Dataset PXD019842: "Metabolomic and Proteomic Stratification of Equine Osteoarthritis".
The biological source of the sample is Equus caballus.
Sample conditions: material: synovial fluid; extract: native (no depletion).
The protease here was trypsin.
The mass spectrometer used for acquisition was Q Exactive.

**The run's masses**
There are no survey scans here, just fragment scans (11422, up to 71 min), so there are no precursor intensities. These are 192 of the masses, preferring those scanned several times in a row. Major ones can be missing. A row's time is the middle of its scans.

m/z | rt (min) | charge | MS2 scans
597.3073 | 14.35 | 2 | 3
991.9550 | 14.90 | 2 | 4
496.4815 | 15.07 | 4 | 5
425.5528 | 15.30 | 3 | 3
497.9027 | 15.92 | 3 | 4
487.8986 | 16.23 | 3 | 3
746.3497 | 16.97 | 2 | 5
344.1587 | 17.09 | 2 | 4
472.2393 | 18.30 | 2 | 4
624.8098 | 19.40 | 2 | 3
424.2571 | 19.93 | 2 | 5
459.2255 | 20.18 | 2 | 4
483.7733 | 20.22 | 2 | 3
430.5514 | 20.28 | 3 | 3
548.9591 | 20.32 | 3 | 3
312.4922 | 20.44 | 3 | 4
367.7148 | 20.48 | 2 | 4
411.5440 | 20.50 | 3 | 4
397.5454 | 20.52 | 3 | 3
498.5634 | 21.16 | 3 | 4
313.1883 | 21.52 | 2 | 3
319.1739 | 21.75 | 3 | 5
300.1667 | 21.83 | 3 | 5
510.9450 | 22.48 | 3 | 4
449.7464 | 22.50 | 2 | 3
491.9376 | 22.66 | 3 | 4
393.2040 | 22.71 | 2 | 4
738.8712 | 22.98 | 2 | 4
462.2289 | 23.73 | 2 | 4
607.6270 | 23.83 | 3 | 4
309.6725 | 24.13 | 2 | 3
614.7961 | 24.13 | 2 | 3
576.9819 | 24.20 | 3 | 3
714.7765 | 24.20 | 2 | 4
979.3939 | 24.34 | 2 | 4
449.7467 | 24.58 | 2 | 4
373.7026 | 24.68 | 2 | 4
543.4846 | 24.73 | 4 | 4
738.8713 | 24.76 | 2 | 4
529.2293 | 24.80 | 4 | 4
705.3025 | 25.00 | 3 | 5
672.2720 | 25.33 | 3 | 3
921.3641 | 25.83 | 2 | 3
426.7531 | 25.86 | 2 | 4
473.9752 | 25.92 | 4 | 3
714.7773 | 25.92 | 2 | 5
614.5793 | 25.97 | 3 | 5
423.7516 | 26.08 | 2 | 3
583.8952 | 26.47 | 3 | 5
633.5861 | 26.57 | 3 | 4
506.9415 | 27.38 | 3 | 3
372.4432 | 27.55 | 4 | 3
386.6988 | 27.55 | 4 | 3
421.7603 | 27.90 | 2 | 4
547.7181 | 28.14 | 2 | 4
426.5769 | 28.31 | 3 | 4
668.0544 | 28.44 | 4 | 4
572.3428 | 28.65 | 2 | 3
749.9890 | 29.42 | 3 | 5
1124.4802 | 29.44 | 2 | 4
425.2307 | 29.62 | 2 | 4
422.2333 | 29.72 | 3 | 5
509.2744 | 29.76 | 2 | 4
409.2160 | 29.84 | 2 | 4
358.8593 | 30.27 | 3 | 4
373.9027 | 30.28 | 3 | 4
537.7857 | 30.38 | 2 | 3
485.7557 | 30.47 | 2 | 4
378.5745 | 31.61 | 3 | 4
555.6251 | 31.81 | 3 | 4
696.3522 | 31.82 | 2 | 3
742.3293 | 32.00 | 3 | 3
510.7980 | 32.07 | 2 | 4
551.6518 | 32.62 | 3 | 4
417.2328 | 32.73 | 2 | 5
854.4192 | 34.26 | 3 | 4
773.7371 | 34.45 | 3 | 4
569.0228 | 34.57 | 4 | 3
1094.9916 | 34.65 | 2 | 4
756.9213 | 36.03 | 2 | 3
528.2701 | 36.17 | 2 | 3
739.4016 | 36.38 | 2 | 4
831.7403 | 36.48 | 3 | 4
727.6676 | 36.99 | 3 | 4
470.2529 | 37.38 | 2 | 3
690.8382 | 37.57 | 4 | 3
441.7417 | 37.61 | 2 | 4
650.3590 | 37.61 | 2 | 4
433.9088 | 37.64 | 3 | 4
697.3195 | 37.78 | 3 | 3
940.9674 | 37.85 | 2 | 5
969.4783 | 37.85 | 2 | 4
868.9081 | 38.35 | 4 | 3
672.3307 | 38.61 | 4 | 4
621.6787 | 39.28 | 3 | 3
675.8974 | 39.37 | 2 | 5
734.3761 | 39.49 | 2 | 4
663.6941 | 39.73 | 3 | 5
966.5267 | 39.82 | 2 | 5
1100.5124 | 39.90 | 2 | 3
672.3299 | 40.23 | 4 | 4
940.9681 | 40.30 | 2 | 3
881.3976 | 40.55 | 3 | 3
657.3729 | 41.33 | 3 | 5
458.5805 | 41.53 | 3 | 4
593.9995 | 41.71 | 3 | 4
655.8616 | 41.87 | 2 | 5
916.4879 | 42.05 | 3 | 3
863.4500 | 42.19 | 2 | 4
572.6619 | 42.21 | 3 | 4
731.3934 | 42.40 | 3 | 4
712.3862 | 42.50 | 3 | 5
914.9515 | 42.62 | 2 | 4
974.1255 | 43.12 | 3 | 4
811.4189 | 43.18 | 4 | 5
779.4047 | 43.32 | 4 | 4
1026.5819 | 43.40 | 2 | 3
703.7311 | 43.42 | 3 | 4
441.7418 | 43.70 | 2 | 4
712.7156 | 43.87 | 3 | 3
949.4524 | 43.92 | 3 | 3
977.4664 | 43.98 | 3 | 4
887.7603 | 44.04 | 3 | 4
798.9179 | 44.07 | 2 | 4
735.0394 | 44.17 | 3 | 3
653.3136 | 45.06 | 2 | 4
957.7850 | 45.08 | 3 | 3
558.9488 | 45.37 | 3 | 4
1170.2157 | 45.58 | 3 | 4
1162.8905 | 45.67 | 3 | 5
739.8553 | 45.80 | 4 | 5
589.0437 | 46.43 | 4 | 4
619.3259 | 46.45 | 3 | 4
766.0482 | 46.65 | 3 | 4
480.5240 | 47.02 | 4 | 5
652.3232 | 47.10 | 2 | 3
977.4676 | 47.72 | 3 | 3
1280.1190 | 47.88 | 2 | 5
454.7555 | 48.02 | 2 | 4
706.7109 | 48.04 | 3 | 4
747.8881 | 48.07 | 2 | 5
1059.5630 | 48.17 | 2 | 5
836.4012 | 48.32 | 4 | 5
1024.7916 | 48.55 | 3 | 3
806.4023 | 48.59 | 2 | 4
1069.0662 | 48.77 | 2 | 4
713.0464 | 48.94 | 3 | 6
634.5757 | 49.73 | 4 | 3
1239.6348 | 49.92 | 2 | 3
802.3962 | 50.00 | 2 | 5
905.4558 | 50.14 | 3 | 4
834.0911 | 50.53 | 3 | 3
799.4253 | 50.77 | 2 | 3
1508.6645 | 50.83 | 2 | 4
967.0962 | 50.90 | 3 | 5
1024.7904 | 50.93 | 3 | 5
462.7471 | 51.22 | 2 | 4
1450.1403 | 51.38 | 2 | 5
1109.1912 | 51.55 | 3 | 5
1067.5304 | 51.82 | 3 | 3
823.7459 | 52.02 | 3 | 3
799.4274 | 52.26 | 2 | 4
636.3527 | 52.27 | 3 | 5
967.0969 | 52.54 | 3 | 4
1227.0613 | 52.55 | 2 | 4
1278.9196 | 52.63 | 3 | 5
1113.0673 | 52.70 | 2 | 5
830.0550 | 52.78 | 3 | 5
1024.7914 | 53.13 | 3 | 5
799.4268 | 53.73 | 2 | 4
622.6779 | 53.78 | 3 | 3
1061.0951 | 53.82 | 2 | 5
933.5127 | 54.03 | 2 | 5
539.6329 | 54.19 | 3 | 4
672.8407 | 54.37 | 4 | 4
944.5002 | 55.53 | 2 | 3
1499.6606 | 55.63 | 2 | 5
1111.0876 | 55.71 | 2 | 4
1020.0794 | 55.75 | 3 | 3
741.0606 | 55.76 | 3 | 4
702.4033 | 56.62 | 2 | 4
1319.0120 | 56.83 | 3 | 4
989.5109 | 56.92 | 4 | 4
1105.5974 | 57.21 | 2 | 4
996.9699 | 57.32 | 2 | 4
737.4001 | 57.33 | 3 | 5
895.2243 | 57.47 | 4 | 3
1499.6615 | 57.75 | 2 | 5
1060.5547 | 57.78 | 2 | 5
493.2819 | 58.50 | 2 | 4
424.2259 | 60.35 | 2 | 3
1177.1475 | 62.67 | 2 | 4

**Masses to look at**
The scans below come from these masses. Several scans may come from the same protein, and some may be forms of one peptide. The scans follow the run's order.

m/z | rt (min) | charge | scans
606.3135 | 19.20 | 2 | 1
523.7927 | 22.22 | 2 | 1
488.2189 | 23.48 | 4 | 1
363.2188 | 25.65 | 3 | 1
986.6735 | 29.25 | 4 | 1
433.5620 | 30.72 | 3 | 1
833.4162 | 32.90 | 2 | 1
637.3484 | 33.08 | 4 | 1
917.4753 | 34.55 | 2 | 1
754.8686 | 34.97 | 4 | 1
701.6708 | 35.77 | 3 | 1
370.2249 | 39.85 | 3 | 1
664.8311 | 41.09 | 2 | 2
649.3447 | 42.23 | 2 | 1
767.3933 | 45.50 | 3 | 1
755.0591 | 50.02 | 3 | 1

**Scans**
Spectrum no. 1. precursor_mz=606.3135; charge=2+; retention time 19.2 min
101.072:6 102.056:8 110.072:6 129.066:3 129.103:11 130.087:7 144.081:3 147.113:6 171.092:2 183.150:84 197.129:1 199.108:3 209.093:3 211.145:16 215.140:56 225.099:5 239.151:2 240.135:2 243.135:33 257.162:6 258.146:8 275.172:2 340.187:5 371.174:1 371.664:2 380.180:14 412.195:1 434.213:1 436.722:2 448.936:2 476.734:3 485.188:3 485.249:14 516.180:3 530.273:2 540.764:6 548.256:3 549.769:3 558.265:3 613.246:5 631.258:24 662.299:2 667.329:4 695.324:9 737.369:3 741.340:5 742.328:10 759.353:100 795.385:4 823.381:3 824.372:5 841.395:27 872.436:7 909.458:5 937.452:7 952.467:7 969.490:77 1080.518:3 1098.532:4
Peak identities:
147.113 → y1 +K
275.172 → y2 +Q
872.436 → y7
436.722 → y7(2+)
969.490 → y8 +P
485.249 → y8(2+)
1098.532 → y9 +E
549.769 → y9(2+)
243.135 → b2 +LE
340.187 → b3 +P
558.265 → b5 +AM(+15.99)
824.372 → b7 +EH
937.452 → b8 +L
129.103 → y1-H2O
130.087 → y1-NH3
257.162 → y2-H2O
258.146 → y2-NH3
952.467 → y8-NH3
476.734 → y8-NH3(2+)
1080.518 → y9-H2O
540.764 → y9-H2O(2+)
215.140 → a2
909.458 → a8
485.188 → AM(+15.99)EH internal
695.324 → PAM(+15.99)EHL internal
101.072 → imm(Q)
102.056 → imm(E)
110.072 → imm(H)
Potential peptides:
* LEPAM(+15.99)EHLQK [99%]
Protein: Cilia and flagella associated protein 46 (CFAP46, A0A5F5PEF1)

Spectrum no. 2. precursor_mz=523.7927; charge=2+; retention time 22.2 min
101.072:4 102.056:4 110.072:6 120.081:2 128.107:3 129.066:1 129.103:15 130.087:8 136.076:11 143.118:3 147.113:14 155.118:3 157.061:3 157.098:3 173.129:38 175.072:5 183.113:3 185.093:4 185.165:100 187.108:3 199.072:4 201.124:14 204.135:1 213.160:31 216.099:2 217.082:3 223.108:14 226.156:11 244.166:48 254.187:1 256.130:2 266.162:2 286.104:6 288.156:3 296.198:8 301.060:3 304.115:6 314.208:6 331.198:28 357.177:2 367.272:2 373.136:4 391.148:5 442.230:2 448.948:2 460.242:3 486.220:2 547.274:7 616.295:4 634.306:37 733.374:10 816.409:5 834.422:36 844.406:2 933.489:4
Peak identities:
147.113 → y1 +K
244.166 → y2 +P
331.198 → y3 +S
460.242 → y4 +E
547.274 → y5 +S
634.306 → y6 +S
733.374 → y7 +V
834.422 → y8 +T
933.489 → y9 +V
213.160 → b2 +LV
314.208 → b3 +T
129.103 → y1-H2O
130.087 → y1-NH3
226.156 → y2-H2O
442.230 → y4-H2O
616.295 → y6-H2O
816.409 → y8-H2O
296.198 → b3-H2O
185.165 → a2
157.061 → SS-H2O internal
157.098 → SP-CO internal
173.129 → VT-CO internal
175.072 → SS internal
183.113 → VT-H2O internal
185.093 → SP internal
187.108 → VS internal
199.072 → SE-H2O internal
201.124 → VT internal
217.082 → SE internal
286.104 → SSE-H2O internal
288.156 → TVS internal
304.115 → SSE internal
391.148 → SSES internal
102.056 → imm(E)
Potential peptides:
* LVTVSSESPK [99%]
Protein: Immunoglobulin heavy constant mu (IGHM, H9GZQ9)

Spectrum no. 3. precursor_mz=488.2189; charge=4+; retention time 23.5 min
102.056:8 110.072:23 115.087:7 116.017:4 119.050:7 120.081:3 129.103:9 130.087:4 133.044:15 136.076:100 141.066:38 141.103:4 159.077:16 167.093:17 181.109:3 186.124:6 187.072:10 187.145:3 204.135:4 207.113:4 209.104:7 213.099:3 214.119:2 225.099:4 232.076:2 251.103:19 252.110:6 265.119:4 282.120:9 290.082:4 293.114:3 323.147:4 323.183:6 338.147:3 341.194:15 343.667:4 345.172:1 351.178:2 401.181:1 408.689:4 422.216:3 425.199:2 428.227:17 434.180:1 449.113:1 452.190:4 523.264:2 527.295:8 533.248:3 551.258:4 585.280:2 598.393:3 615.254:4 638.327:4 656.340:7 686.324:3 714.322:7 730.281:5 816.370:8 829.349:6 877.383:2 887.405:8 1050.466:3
Peak identities:
341.194 → y2 +H(+57.02)K
428.227 → y3 +S
527.295 → y4 +V
656.340 → y5 +E
816.370 → y6 +C(+57.02)
408.689 → y6(2+)
887.405 → y7 +A
1050.466 → y8 +Y
187.072 → b2 +AD
129.103 → y1-H2O
130.087 → y1-NH3
323.183 → y2-H2O
638.327 → y5-H2O
159.077 → a2
181.109 → AH-CO internal
186.124 → NV-CO internal
209.104 → AH internal
214.119 → NV internal
232.076 → AC(+57.02) internal
252.110 → HN internal
265.119 → YE-CO internal
282.120 → SH(+57.02) internal
290.082 → C(+57.02)E internal
293.114 → YE internal
323.147 → AHN internal
338.147 → EAH internal
351.178 → HNV internal
422.216 → AHNV internal
452.190 → EAHN internal
102.056 → imm(E)
110.072 → imm(H)
133.044 → imm(C(cam))
136.076 → imm(Y)
Potential peptides:
* ADYEAHNVYAC(+57.02)EVSH(+57.02)K [65%]
* ADYEAHNVYAC(+57.02)EVSHK(+57.02) [5%]
Protein: Ig-like domain-containing protein (A0A3Q2LJM7), if the peptide is right

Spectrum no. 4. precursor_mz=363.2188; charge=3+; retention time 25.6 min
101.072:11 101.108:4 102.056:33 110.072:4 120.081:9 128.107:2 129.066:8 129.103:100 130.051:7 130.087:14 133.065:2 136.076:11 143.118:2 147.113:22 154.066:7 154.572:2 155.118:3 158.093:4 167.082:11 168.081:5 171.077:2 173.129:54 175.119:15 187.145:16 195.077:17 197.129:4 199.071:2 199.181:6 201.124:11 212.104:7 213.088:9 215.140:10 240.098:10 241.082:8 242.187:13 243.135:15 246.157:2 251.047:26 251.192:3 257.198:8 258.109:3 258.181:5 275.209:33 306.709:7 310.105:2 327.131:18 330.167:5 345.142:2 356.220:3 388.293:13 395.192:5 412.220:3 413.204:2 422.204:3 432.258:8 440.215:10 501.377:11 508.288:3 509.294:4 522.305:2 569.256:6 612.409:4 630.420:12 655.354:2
Peak identities:
147.113 → y1 +K
275.209 → y2 +K
388.293 → y3 +I
501.377 → y4 +L
251.192 → y4(2+)
630.420 → y5 +E
258.109 → b2 +QE
345.142 → b3 +S
129.103 → y1-H2O
130.087 → y1-NH3
257.198 → y2-H2O
258.181 → y2-NH3
612.409 → y5-H2O
306.709 → y5-H2O(2+)
240.098 → b2-H2O
241.082 → b2-NH3
327.131 → b3-H2O
440.215 → b4-H2O
569.256 → b5-H2O
101.072 → a1
330.167 → ESL internal
356.220 → LEL internal
101.108 → imm(K)
102.056 → imm(E)
Potential peptides:
* QESLELIKK [90%]
Protein: Complement C3 (C3, A0A9L0RG95)

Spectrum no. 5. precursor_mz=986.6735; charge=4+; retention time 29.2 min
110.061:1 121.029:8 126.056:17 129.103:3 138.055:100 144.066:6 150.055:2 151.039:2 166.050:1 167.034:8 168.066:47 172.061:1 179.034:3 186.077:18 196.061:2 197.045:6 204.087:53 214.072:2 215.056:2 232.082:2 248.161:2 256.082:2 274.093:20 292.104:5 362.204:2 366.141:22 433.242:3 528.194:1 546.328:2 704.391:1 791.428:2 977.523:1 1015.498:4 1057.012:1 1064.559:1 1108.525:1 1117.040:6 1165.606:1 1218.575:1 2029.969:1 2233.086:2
Peak identities:
248.161 → y2 +TK
362.204 → y3 +N
433.242 → y4 +A
546.328 → y5 +L
704.391 → y7 +SA
791.428 → y8 +S
977.523 → y10 +SV
1064.559 → y11 +S
1165.606 → y12 +T
129.103 → y1-H2O
138.055 → HexNAc fragment
144.066 → HexNAc fragment
168.066 → HexNAc-2H2O
186.077 → HexNAc-H2O
204.087 → HexNAc
274.093 → NeuAc-H2O
292.104 → NeuAc
366.141 → HexHexNAc
528.194 → Hex2HexNAc
1015.498 → Y0(2+)
1117.040 → Y1(2+)
1218.575 → Y2(2+)
2233.086 → Y1
Potential peptides:
* VKDFN(+1913.68)C(+57.02)TTSSVSSALANTK [90%]
Protein: Histidine-rich glycoprotein (hrg, A0A915VF08)

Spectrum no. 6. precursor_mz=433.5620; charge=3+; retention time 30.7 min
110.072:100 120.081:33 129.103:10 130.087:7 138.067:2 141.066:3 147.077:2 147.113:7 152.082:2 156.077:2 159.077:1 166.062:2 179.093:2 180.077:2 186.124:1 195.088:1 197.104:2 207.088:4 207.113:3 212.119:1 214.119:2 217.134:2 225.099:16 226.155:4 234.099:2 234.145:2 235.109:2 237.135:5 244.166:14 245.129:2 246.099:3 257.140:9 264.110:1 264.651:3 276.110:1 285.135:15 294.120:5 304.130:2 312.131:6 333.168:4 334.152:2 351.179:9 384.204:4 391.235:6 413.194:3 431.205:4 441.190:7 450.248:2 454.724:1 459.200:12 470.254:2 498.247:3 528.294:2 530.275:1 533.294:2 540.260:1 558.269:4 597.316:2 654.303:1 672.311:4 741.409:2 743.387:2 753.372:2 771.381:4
Peak identities:
147.113 → y1 +K
244.166 → y2 +P
391.235 → y3 +F
528.294 → y4 +H
264.651 → y4(2+)
741.409 → y6 +NV
225.099 → b2 +HS
312.131 → b3 +S
459.200 → b4 +F
558.269 → b5 +V
672.311 → b6 +N
771.381 → b7 +V
454.724 → b8(2+) +H
129.103 → y1-H2O
130.087 → y1-NH3
226.155 → y2-H2O
207.088 → b2-H2O
294.120 → b3-H2O
441.190 → b4-H2O
540.260 → b5-H2O
654.303 → b6-H2O
753.372 → b7-H2O
197.104 → a2
431.205 → a4
530.275 → a5
743.387 → a7
186.124 → VN-CO internal
207.113 → SF-CO internal
214.119 → VN internal
217.134 → FP-CO internal
235.109 → SF internal
237.135 → VH internal
245.129 → FP internal
257.140 → HF-CO internal
285.135 → HF internal
351.179 → NVH internal
384.204 → VHF internal
450.248 → VNVH internal
498.247 → NVHF internal
110.072 → imm(H)
120.081 → imm(F)
Potential peptides:
* HSSFVNVHFPK [75%]

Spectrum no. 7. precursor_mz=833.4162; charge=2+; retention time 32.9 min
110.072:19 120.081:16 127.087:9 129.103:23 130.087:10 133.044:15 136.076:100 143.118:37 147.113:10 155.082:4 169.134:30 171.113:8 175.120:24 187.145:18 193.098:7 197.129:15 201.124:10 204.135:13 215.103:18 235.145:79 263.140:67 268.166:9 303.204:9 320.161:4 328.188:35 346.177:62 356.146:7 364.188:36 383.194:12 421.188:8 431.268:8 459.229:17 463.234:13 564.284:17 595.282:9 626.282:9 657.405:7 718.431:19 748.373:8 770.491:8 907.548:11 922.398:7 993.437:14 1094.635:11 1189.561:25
Peak identities: nothing assigned
Potential peptides: no peptide assigned

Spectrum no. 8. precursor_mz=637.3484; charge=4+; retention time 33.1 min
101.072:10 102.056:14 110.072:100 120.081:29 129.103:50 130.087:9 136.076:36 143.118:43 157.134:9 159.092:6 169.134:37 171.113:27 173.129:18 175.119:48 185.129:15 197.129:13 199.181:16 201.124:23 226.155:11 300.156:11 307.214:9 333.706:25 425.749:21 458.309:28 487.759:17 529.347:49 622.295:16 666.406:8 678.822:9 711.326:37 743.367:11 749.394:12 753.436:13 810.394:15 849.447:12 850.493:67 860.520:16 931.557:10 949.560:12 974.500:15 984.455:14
Peak identities:
175.119 → y1 +R
458.309 → y4 +IVA
529.347 → y5 +A
666.406 → y6 +H
333.706 → y6(2+)
753.436 → y7 +S
850.493 → y8 +P
425.749 → y8(2+)
949.560 → y9 +V
226.155 → b2 +KP
931.557 → y9-H2O
307.214 → b3-H2O
143.118 → VA-CO internal
157.134 → LA-CO internal
169.134 → PV-CO internal
171.113 → VA internal
185.129 → LA internal
197.129 → PV internal
102.056 → imm(E)
110.072 → imm(H)
136.076 → imm(Y)
Potential peptides:
* KPVEEYKEC(+57.02)HLALVPSHAIVAR [90%]
Protein: Transferrin (TF, F6PKE1)

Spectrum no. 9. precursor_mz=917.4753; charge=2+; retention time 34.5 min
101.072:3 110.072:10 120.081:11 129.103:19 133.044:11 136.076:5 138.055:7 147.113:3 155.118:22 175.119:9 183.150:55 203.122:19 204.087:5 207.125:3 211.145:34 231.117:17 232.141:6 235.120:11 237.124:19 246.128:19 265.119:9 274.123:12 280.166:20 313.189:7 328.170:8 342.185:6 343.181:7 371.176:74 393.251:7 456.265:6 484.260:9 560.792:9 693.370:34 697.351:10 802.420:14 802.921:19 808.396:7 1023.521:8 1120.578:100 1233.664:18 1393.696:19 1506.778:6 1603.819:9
Peak identities:
175.119 → y1 +R
232.141 → y2 +G
693.370 → y6
808.396 → y7 +D
1023.521 → y9 +SK
1120.578 → y10 +P
560.792 → y10(2+)
1233.664 → y11 +L
1393.696 → y12 +C(+57.02)
697.351 → y12(2+)
1506.778 → y13 +I
1603.819 → y14 +P
802.420 → y14(2+)
231.117 → b2 +VM
328.170 → b3 +P
203.122 → a2
183.150 → PI-CO internal
211.145 → PI internal
246.128 → IC(+57.02)-CO internal
274.123 → IC(+57.02) internal
313.189 → PSK internal
342.185 → MPI internal
371.176 → PIC(+57.02) internal
484.260 → PIC(+57.02)L internal
101.072 → imm(Q)
133.044 → imm(C(cam))
136.076 → imm(Y)
802.921 → y14(2+) iso1
Potential peptides:
* VMPIC(+57.02)LPSKDYAQVGR [99%]
Protein: Haptoglobin (LOC100067869, F6XWM5)

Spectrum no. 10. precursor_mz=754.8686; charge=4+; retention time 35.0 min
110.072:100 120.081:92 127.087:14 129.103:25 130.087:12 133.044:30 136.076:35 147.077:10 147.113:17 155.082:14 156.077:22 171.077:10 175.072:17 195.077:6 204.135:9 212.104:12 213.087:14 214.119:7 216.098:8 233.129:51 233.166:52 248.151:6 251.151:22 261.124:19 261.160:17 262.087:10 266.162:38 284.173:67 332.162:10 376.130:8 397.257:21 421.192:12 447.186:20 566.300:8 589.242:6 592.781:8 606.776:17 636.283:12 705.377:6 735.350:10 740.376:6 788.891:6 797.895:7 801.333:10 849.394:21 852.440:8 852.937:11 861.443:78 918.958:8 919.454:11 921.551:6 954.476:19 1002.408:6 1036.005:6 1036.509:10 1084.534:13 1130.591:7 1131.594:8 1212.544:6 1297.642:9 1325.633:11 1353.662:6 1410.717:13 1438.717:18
Peak identities:
147.113 → y1 +K
284.173 → y2 +H
397.257 → y3 +I
921.551 → y9
705.377 → y13(2+)
861.443 → y16(2+) +PNT
918.958 → y17(2+) +D
954.476 → y18(2+) +A
1036.005 → y19(2+) +Y
1084.534 → y20(2+) +P
261.160 → b2 +FL
421.192 → b3 +C(+57.02)
636.283 → b6 +TGG
735.350 → b7 +V
849.394 → b8 +N
129.103 → y1-H2O
130.087 → y1-NH3
266.162 → y2-H2O
852.440 → y16-H2O(2+)
852.937 → y16-NH3(2+)
233.166 → a2
127.087 → GP-CO internal
155.082 → GP internal
212.104 → NP internal
213.087 → DP internal
214.119 → VN internal
216.098 → NT internal
233.129 → PY-CO internal
251.151 → IH internal
261.124 → PY internal
262.087 → C(+57.02)T internal
332.162 → PYA internal
376.130 → NTC(+57.02) internal
447.186 → PYAD internal
110.072 → imm(H)
120.081 → imm(F)
133.044 → imm(C(cam))
136.076 → imm(Y)
919.454 → y17(2+) iso1
1036.509 → y19(2+) iso1
Potential peptides:
* FLC(+57.02)TGGVNPYADPNTC(+57.02)RGDSGGPLIIHK [99%]
Protein: Complement factor B (CFB, A0A3Q2IDD2)

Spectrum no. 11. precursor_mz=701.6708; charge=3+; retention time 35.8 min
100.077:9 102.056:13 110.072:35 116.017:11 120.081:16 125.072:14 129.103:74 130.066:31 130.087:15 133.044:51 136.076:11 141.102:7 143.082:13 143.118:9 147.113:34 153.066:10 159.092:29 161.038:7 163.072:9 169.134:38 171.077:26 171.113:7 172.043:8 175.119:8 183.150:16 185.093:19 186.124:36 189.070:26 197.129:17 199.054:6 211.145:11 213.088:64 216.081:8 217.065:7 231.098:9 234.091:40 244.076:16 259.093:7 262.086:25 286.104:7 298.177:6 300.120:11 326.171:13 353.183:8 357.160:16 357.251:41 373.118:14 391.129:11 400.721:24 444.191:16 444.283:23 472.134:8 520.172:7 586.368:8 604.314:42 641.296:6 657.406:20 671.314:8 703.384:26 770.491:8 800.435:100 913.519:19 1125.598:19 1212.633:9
Peak identities:
147.113 → y1 +K
357.251 → y3 +PI
444.283 → y4 +S
604.314 → y5 +C(+57.02)
703.384 → y6 +V
800.435 → y7 +P
400.721 → y7(2+)
913.519 → y8 +L
1125.598 → y10 +PD
1212.633 → y11 +S
262.086 → b2 +C(+57.02)T
391.129 → b3 +E
520.172 → b4 +E
129.103 → y1-H2O
130.087 → y1-NH3
244.076 → b2-H2O
373.118 → b3-H2O
133.044 → a1
234.091 → a2
169.134 → PV-CO internal
183.150 → LP-CO internal
185.093 → SP internal
186.124 → GK internal
197.129 → PV internal
211.145 → LP internal
213.088 → PD internal
231.098 → TE internal
259.093 → EE internal
298.177 → SPI internal
300.120 → SPD internal
326.171 → PDL internal
357.160 → PVC(+57.02) internal
444.191 → PVC(+57.02)S internal
102.056 → imm(E)
159.092 → imm(W)
Potential peptides:
* C(+57.02)TEEGKWSPDLPVC(+57.02)SPIK [99%]
Protein: Beta-2-glycoprotein 1 (APOH, F6Z041)

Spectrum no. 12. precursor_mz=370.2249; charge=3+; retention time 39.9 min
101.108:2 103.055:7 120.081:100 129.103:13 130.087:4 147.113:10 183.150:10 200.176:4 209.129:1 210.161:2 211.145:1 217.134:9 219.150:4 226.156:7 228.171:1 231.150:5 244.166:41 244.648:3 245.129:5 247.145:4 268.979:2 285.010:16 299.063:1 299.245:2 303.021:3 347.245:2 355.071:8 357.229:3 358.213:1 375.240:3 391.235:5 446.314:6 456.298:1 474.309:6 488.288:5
Peak identities:
147.113 → y1 +K
244.166 → y2 +P
391.235 → y3 +F
488.288 → y4 +P
244.648 → y4(2+)
228.171 → b2 +KV
375.240 → b3 +F
474.309 → b4 +V
129.103 → y1-H2O
130.087 → y1-NH3
226.156 → y2-H2O
210.161 → b2-H2O
211.145 → b2-NH3
357.229 → b3-H2O
358.213 → b3-NH3
456.298 → b4-H2O
101.108 → a1
200.176 → a2
347.245 → a3
446.314 → a4
217.134 → FP-CO internal
219.150 → VF-CO internal
245.129 → FP internal
247.145 → VF internal
120.081 → imm(F)
Potential peptides:
* KVFVFPFPK [99%]
Protein: Fetuin B (FETUB, F6RRV1)

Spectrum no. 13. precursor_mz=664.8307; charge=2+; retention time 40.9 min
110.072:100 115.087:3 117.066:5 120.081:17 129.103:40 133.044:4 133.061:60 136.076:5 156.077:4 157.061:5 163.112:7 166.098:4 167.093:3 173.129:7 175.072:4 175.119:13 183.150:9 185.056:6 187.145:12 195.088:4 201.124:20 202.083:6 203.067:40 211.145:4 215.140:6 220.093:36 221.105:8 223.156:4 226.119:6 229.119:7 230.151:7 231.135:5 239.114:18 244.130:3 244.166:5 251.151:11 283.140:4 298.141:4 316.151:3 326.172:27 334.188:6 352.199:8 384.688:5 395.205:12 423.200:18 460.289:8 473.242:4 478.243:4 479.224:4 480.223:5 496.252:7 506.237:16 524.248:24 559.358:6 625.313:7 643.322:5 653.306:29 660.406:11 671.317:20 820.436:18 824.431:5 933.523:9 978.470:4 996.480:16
Peak identities:
133.061 → y1 +N
220.093 → y2 +S
423.200 → b4
524.248 → b5 +T
671.317 → b6 +F
384.688 → b7(2+) +P
996.480 → b9 +LD
202.083 → y2-H2O
203.067 → y2-NH3
316.151 → y3-NH3
506.237 → b5-H2O
653.306 → b6-H2O
978.470 → b9-H2O
395.205 → a4
496.252 → a5
643.322 → a6
173.129 → LS-CO internal
183.150 → PL-CO internal
201.124 → LS internal
211.145 → PL internal
221.105 → HT-H2O internal
223.156 → IH-CO internal
229.119 → DI internal
239.114 → HT internal
251.151 → IH internal
326.172 → PLD internal
334.188 → IHT-H2O internal
352.199 → IHT internal
473.242 → FPLD internal
110.072 → imm(H)
120.081 → imm(F)
Potential peptides:
* GDIHTFPLDLSN [99%]
Protein: Immunoglobulin heavy constant mu (IGHM, H9GZQ9)

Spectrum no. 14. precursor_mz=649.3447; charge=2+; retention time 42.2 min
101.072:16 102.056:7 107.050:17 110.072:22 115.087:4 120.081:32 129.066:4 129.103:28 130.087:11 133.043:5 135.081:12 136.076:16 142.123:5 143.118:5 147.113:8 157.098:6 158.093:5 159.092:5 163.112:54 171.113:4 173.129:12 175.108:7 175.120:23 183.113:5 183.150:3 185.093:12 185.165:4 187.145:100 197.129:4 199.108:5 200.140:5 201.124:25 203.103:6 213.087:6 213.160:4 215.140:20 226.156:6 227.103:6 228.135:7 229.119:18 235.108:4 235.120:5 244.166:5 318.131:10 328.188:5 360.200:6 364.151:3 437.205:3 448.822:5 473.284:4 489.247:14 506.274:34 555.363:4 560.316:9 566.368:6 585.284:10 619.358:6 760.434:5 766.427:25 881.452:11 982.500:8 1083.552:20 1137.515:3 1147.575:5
Peak identities:
175.120 → y1 +R
506.274 → y4 +PSF
619.358 → y5 +I
766.427 → y6 +F
881.452 → y7 +D
982.500 → y8 +T
1083.552 → y9 +T
215.140 → b2 +TI
158.093 → y1-NH3
489.247 → y4-NH3
197.129 → b2-H2O
187.145 → a2
318.131 → TTD internal
364.151 → TDF internal
120.081 → imm(F)
Potential peptides:
* TITTDFIPSFR [99%]
Protein: Complement C3 (C3, A0A9L0RG95)

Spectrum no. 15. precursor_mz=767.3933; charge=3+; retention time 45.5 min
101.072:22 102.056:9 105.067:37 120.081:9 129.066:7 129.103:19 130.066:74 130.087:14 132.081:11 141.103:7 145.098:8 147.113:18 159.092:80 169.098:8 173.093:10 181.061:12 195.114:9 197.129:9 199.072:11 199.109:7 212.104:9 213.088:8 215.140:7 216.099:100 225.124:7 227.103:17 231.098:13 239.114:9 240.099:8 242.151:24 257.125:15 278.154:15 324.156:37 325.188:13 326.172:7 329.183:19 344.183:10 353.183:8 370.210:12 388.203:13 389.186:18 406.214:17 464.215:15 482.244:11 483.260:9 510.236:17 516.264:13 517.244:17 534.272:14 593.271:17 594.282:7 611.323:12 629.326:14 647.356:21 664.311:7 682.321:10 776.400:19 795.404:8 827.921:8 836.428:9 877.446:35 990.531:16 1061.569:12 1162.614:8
Peak identities:
147.113 → y1 +K
278.154 → y2 +M
406.214 → y3 +Q
534.272 → y4 +Q
647.356 → y5 +I
776.400 → y6 +E
877.446 → y7 +T
990.531 → y8 +L
1061.569 → y9 +A
1162.614 → y10 +T
836.428 → y14(2+)
216.099 → b2 +SQ
329.183 → b3 +L
629.326 → b6 +QTA
129.103 → y1-H2O
130.087 → y1-NH3
388.203 → y3-H2O
389.186 → y3-NH3
516.264 → y4-H2O
517.244 → y4-NH3
827.921 → y14-NH3(2+)
199.072 → b2-NH3
141.103 → AP-CO internal
145.098 → TA-CO internal
169.098 → AP internal
173.093 → TA internal
195.114 → PP internal
197.129 → LT-H2O internal
199.109 → PE-CO internal
213.088 → TE-H2O internal
215.140 → LT internal
227.103 → PE internal
231.098 → TE internal
242.151 → QL internal
257.125 → QQ internal
324.156 → PPE internal
326.172 → LTE-H2O internal
344.183 → LTE internal
370.210 → QLQ internal
510.236 → PPEW internal
682.321 → PPEWTA internal
101.072 → imm(Q)
102.056 → imm(E)
159.092 → imm(W)
Potential peptides:
* SQLQTAPPEWTALTEIQQMK [99%]
Protein: Fibrinogen alpha chain (FGA, A0A3Q2HTG2)

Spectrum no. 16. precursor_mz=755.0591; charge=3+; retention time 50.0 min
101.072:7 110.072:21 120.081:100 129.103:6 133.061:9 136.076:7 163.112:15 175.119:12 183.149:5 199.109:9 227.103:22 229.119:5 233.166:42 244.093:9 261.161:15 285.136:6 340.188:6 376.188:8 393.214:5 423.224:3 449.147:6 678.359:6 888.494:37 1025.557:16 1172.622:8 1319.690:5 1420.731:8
Peak identities:
175.119 → y1 +R
678.359 → y5
888.494 → y7 +PI
1025.557 → y8 +H
1172.622 → y9 +F
1319.690 → y10 +F
1420.731 → y11 +T
261.161 → b2 +FL
376.188 → b3 +D
233.166 → a2
199.109 → PE-CO internal
227.103 → PE internal
229.119 → LD internal
244.093 → DQ internal
285.136 → FH internal
340.188 → PEI internal
101.072 → imm(Q)
110.072 → imm(H)
120.081 → imm(F)
Potential peptides:
* FLDQPEITFFHPIIQFDR [99%]
Protein: Thyroxine-binding globulin (SERPINA7, F6ZRF6)

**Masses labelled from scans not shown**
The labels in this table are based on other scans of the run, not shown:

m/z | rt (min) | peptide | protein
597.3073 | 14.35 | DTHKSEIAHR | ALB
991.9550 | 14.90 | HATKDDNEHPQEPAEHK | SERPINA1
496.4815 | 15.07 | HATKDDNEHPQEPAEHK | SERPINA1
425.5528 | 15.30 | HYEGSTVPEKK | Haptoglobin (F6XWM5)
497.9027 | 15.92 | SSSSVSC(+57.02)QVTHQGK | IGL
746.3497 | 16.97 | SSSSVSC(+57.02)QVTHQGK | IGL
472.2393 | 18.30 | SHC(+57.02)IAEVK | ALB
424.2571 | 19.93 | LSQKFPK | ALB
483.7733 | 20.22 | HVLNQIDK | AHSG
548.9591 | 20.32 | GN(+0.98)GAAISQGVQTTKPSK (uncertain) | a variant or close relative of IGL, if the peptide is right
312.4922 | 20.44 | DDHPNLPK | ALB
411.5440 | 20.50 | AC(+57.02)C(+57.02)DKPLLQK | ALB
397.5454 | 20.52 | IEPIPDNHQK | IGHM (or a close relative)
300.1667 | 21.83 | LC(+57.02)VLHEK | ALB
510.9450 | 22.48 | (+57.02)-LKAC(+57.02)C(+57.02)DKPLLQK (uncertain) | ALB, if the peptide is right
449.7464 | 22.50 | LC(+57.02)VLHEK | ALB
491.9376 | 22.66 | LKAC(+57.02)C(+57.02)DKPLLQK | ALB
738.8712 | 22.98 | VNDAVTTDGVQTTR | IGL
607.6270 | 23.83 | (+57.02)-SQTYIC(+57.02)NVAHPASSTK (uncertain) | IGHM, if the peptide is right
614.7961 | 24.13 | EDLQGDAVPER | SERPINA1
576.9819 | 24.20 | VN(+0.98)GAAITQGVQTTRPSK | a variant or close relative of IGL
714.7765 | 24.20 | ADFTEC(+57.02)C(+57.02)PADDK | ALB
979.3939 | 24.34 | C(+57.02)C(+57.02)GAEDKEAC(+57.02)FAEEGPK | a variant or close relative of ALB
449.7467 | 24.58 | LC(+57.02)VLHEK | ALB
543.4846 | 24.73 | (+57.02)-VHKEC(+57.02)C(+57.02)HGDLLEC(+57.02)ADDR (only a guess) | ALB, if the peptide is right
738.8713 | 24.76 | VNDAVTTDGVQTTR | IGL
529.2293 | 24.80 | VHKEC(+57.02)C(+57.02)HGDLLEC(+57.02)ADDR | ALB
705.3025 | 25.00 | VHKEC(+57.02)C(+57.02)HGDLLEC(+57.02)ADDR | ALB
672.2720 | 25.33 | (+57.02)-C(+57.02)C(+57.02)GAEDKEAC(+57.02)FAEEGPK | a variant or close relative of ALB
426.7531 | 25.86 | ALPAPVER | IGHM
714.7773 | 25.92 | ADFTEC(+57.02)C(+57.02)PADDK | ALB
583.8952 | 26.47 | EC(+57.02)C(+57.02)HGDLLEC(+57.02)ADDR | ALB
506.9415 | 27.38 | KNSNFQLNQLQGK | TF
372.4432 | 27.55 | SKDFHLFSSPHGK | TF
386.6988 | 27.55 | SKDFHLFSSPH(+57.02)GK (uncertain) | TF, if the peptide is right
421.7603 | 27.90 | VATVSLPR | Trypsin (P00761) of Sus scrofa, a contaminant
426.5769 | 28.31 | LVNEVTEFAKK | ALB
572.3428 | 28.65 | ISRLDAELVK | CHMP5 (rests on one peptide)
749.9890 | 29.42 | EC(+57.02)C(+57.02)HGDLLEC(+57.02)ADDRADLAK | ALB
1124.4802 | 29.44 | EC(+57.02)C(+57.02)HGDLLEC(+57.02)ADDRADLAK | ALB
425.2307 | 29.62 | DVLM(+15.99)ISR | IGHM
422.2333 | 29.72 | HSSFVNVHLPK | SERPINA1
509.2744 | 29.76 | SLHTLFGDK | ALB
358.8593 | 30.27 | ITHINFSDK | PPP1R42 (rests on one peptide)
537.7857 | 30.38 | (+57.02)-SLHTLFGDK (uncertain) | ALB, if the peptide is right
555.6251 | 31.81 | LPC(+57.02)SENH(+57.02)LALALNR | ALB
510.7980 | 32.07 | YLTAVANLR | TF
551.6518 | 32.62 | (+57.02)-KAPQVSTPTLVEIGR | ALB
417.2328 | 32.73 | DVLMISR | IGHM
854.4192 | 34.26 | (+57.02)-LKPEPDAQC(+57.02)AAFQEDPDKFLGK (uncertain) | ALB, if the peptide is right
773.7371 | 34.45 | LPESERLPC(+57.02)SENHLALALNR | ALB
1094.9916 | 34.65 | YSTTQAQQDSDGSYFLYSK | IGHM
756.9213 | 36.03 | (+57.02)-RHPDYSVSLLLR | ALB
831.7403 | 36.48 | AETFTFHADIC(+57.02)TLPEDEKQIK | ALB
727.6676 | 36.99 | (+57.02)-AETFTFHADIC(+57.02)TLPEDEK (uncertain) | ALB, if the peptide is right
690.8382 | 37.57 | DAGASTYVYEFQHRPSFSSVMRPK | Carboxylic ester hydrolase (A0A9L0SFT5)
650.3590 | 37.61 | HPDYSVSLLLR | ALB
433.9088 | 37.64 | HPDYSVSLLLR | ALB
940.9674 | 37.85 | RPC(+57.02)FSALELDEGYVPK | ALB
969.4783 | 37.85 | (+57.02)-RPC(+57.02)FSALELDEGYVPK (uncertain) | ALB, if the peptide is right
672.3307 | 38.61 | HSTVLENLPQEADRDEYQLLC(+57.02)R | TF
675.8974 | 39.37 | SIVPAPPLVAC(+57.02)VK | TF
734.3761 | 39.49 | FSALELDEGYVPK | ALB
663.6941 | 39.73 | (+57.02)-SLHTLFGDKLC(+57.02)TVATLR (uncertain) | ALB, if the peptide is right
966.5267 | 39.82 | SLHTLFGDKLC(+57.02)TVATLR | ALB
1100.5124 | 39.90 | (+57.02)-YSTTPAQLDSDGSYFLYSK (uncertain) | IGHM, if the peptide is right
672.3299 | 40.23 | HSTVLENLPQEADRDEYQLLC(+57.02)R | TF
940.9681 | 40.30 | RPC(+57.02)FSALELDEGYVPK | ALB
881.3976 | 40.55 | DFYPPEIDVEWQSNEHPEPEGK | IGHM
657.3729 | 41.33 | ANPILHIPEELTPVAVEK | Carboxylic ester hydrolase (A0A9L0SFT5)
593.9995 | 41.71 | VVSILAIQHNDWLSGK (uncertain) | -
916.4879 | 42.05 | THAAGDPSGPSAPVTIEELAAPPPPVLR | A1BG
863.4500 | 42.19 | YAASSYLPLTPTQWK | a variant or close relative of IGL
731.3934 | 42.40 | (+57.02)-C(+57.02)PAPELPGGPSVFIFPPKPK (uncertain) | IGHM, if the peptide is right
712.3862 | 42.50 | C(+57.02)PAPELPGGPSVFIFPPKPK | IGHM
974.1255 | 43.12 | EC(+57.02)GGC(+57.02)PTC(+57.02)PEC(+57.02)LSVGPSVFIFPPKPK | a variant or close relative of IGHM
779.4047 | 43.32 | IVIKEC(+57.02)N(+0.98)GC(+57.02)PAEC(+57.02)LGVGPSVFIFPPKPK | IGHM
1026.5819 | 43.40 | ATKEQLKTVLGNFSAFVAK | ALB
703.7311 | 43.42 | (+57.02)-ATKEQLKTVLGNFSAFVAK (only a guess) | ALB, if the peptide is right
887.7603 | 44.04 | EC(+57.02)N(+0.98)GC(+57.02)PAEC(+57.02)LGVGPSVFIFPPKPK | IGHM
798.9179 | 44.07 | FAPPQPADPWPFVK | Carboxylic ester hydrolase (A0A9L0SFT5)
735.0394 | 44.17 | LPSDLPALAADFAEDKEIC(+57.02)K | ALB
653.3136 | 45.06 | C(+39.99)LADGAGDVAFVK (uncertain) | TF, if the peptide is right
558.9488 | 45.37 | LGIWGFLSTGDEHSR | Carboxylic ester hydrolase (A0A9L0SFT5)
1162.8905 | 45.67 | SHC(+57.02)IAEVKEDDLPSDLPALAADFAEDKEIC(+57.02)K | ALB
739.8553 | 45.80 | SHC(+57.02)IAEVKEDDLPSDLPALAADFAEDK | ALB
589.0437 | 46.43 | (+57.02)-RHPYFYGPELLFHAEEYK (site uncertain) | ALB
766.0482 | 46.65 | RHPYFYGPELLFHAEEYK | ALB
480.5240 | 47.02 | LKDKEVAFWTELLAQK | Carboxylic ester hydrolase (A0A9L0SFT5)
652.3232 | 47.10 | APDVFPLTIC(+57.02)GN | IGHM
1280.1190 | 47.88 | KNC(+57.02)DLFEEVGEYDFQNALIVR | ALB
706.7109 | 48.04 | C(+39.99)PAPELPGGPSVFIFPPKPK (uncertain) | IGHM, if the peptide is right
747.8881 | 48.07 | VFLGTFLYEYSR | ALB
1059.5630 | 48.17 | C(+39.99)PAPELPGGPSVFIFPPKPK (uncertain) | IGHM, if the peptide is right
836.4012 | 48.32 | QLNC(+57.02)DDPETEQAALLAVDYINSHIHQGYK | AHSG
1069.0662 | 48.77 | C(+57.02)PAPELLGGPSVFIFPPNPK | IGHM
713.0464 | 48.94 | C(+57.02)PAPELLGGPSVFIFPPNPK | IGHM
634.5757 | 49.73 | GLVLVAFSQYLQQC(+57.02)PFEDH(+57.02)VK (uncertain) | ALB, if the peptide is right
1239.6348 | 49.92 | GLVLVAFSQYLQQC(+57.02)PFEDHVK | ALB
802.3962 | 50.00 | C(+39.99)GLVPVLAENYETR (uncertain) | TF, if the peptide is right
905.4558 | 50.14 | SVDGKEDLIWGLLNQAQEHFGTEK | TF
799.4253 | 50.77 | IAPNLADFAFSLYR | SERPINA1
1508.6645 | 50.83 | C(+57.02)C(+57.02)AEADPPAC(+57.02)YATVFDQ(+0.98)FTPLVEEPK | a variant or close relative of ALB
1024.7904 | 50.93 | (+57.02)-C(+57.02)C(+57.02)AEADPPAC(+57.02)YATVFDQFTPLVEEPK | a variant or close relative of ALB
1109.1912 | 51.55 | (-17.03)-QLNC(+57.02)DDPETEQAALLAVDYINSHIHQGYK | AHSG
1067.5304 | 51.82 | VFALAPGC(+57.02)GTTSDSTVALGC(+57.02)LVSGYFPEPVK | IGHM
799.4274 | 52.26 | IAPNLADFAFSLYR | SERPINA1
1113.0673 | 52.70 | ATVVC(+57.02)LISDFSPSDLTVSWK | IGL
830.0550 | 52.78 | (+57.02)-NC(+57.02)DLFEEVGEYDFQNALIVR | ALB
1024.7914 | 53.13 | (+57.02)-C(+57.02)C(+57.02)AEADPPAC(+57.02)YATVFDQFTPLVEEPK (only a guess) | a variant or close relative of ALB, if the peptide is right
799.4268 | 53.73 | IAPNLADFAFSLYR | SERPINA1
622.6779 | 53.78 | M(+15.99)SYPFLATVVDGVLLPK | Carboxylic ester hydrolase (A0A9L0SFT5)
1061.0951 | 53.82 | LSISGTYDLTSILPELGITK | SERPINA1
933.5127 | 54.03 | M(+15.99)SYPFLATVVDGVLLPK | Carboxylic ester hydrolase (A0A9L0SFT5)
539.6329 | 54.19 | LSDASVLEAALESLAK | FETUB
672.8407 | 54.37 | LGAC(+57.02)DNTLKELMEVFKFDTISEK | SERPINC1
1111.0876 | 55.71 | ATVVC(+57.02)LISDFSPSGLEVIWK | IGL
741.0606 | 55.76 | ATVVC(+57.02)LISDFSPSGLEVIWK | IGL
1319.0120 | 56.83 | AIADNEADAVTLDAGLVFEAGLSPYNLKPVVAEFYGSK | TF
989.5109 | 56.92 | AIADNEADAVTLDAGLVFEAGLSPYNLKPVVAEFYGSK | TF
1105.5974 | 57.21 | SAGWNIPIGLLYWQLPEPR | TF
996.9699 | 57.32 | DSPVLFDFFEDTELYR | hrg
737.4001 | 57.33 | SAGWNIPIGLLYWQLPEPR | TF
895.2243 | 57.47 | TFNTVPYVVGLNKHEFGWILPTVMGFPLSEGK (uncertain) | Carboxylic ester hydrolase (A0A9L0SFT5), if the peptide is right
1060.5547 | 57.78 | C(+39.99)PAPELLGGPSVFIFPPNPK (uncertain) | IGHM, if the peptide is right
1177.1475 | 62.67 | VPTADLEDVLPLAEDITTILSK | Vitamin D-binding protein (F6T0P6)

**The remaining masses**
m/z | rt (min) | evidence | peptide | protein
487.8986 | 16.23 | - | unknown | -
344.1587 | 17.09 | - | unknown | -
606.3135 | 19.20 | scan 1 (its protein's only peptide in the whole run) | LEPAM(+15.99)EHLQK | CFAP46 (rests on one peptide)
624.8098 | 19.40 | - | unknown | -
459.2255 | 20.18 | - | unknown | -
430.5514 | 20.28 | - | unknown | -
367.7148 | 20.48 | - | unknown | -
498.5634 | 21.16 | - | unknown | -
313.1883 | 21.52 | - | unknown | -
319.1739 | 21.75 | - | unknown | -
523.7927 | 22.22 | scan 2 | LVTVSSESPK | IGHM
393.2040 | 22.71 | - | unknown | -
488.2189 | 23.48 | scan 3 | ADYEAHNVYAC(+57.02)EVSH(+57.02)K (uncertain) | Ig-like domain-containing protein (A0A3Q2LJM7), if the peptide is right
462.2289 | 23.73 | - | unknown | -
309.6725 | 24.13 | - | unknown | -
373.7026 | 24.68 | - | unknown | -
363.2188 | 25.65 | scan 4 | QESLELIKK | Complement C3 (A0A9L0RG95)
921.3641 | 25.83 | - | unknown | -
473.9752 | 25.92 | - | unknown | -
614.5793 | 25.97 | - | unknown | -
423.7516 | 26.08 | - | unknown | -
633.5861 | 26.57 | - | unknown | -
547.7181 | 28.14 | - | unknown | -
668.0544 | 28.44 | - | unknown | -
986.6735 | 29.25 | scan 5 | VKDFN(+1913.68)C(+57.02)TTSSVSSALANTK | hrg
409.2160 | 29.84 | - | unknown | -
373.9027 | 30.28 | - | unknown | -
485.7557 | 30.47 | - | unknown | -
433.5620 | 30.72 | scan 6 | HSSFVNVHFPK (uncertain) | -
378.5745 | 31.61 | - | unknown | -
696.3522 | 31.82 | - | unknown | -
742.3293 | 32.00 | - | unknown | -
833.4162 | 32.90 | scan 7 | unknown | -
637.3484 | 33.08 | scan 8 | KPVEEYKEC(+57.02)HLALVPSHAIVAR | Transferrin (F6PKE1)
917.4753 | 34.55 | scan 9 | VMPIC(+57.02)LPSKDYAQVGR | Haptoglobin (F6XWM5)
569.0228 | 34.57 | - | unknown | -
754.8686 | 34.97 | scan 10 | FLC(+57.02)TGGVNPYADPNTC(+57.02)RGDSGGPLIIHK | CFB
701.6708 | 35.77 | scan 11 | C(+57.02)TEEGKWSPDLPVC(+57.02)SPIK | APOH
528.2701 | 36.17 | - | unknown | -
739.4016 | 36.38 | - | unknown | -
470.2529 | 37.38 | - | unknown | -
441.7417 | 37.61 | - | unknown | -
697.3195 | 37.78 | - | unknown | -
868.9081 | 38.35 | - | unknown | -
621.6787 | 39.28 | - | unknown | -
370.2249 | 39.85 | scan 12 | KVFVFPFPK | FETUB
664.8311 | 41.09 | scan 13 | GDIHTFPLDLSN | IGHM
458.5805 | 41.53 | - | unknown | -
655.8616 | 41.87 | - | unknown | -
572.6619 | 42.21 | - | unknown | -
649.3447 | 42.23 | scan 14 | TITTDFIPSFR | Complement C3 (A0A9L0RG95)
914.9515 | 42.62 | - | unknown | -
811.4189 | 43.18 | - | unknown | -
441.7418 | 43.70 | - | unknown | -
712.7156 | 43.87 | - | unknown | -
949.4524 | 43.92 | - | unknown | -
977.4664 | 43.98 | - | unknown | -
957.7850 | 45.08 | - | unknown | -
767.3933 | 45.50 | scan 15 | SQLQTAPPEWTALTEIQQMK | FGA
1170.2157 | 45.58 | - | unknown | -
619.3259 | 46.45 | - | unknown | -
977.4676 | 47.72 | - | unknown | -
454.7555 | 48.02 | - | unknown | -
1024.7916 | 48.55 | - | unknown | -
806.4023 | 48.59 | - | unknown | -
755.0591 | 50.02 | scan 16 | FLDQPEITFFHPIIQFDR | SERPINA7
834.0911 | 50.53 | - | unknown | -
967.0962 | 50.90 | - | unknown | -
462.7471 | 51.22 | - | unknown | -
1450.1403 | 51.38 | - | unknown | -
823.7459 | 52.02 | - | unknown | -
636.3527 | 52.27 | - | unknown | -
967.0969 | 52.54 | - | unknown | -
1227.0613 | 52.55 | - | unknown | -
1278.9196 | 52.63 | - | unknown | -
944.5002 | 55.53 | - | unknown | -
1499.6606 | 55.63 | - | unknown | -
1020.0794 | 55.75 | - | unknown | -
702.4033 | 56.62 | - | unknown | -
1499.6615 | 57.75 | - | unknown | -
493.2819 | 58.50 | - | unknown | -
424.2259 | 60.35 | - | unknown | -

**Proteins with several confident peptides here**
- Scans 2 and 13: 2 peptides of Immunoglobulin heavy constant mu (IGHM, H9GZQ9). These scans cover residues 125-134 and 177-188 of its 525 residues.
- Scans 4 and 14: 2 peptides of Complement C3 (C3, A0A9L0RG95). These scans cover residues 592-602 and 1116-1124 of its 1736 residues.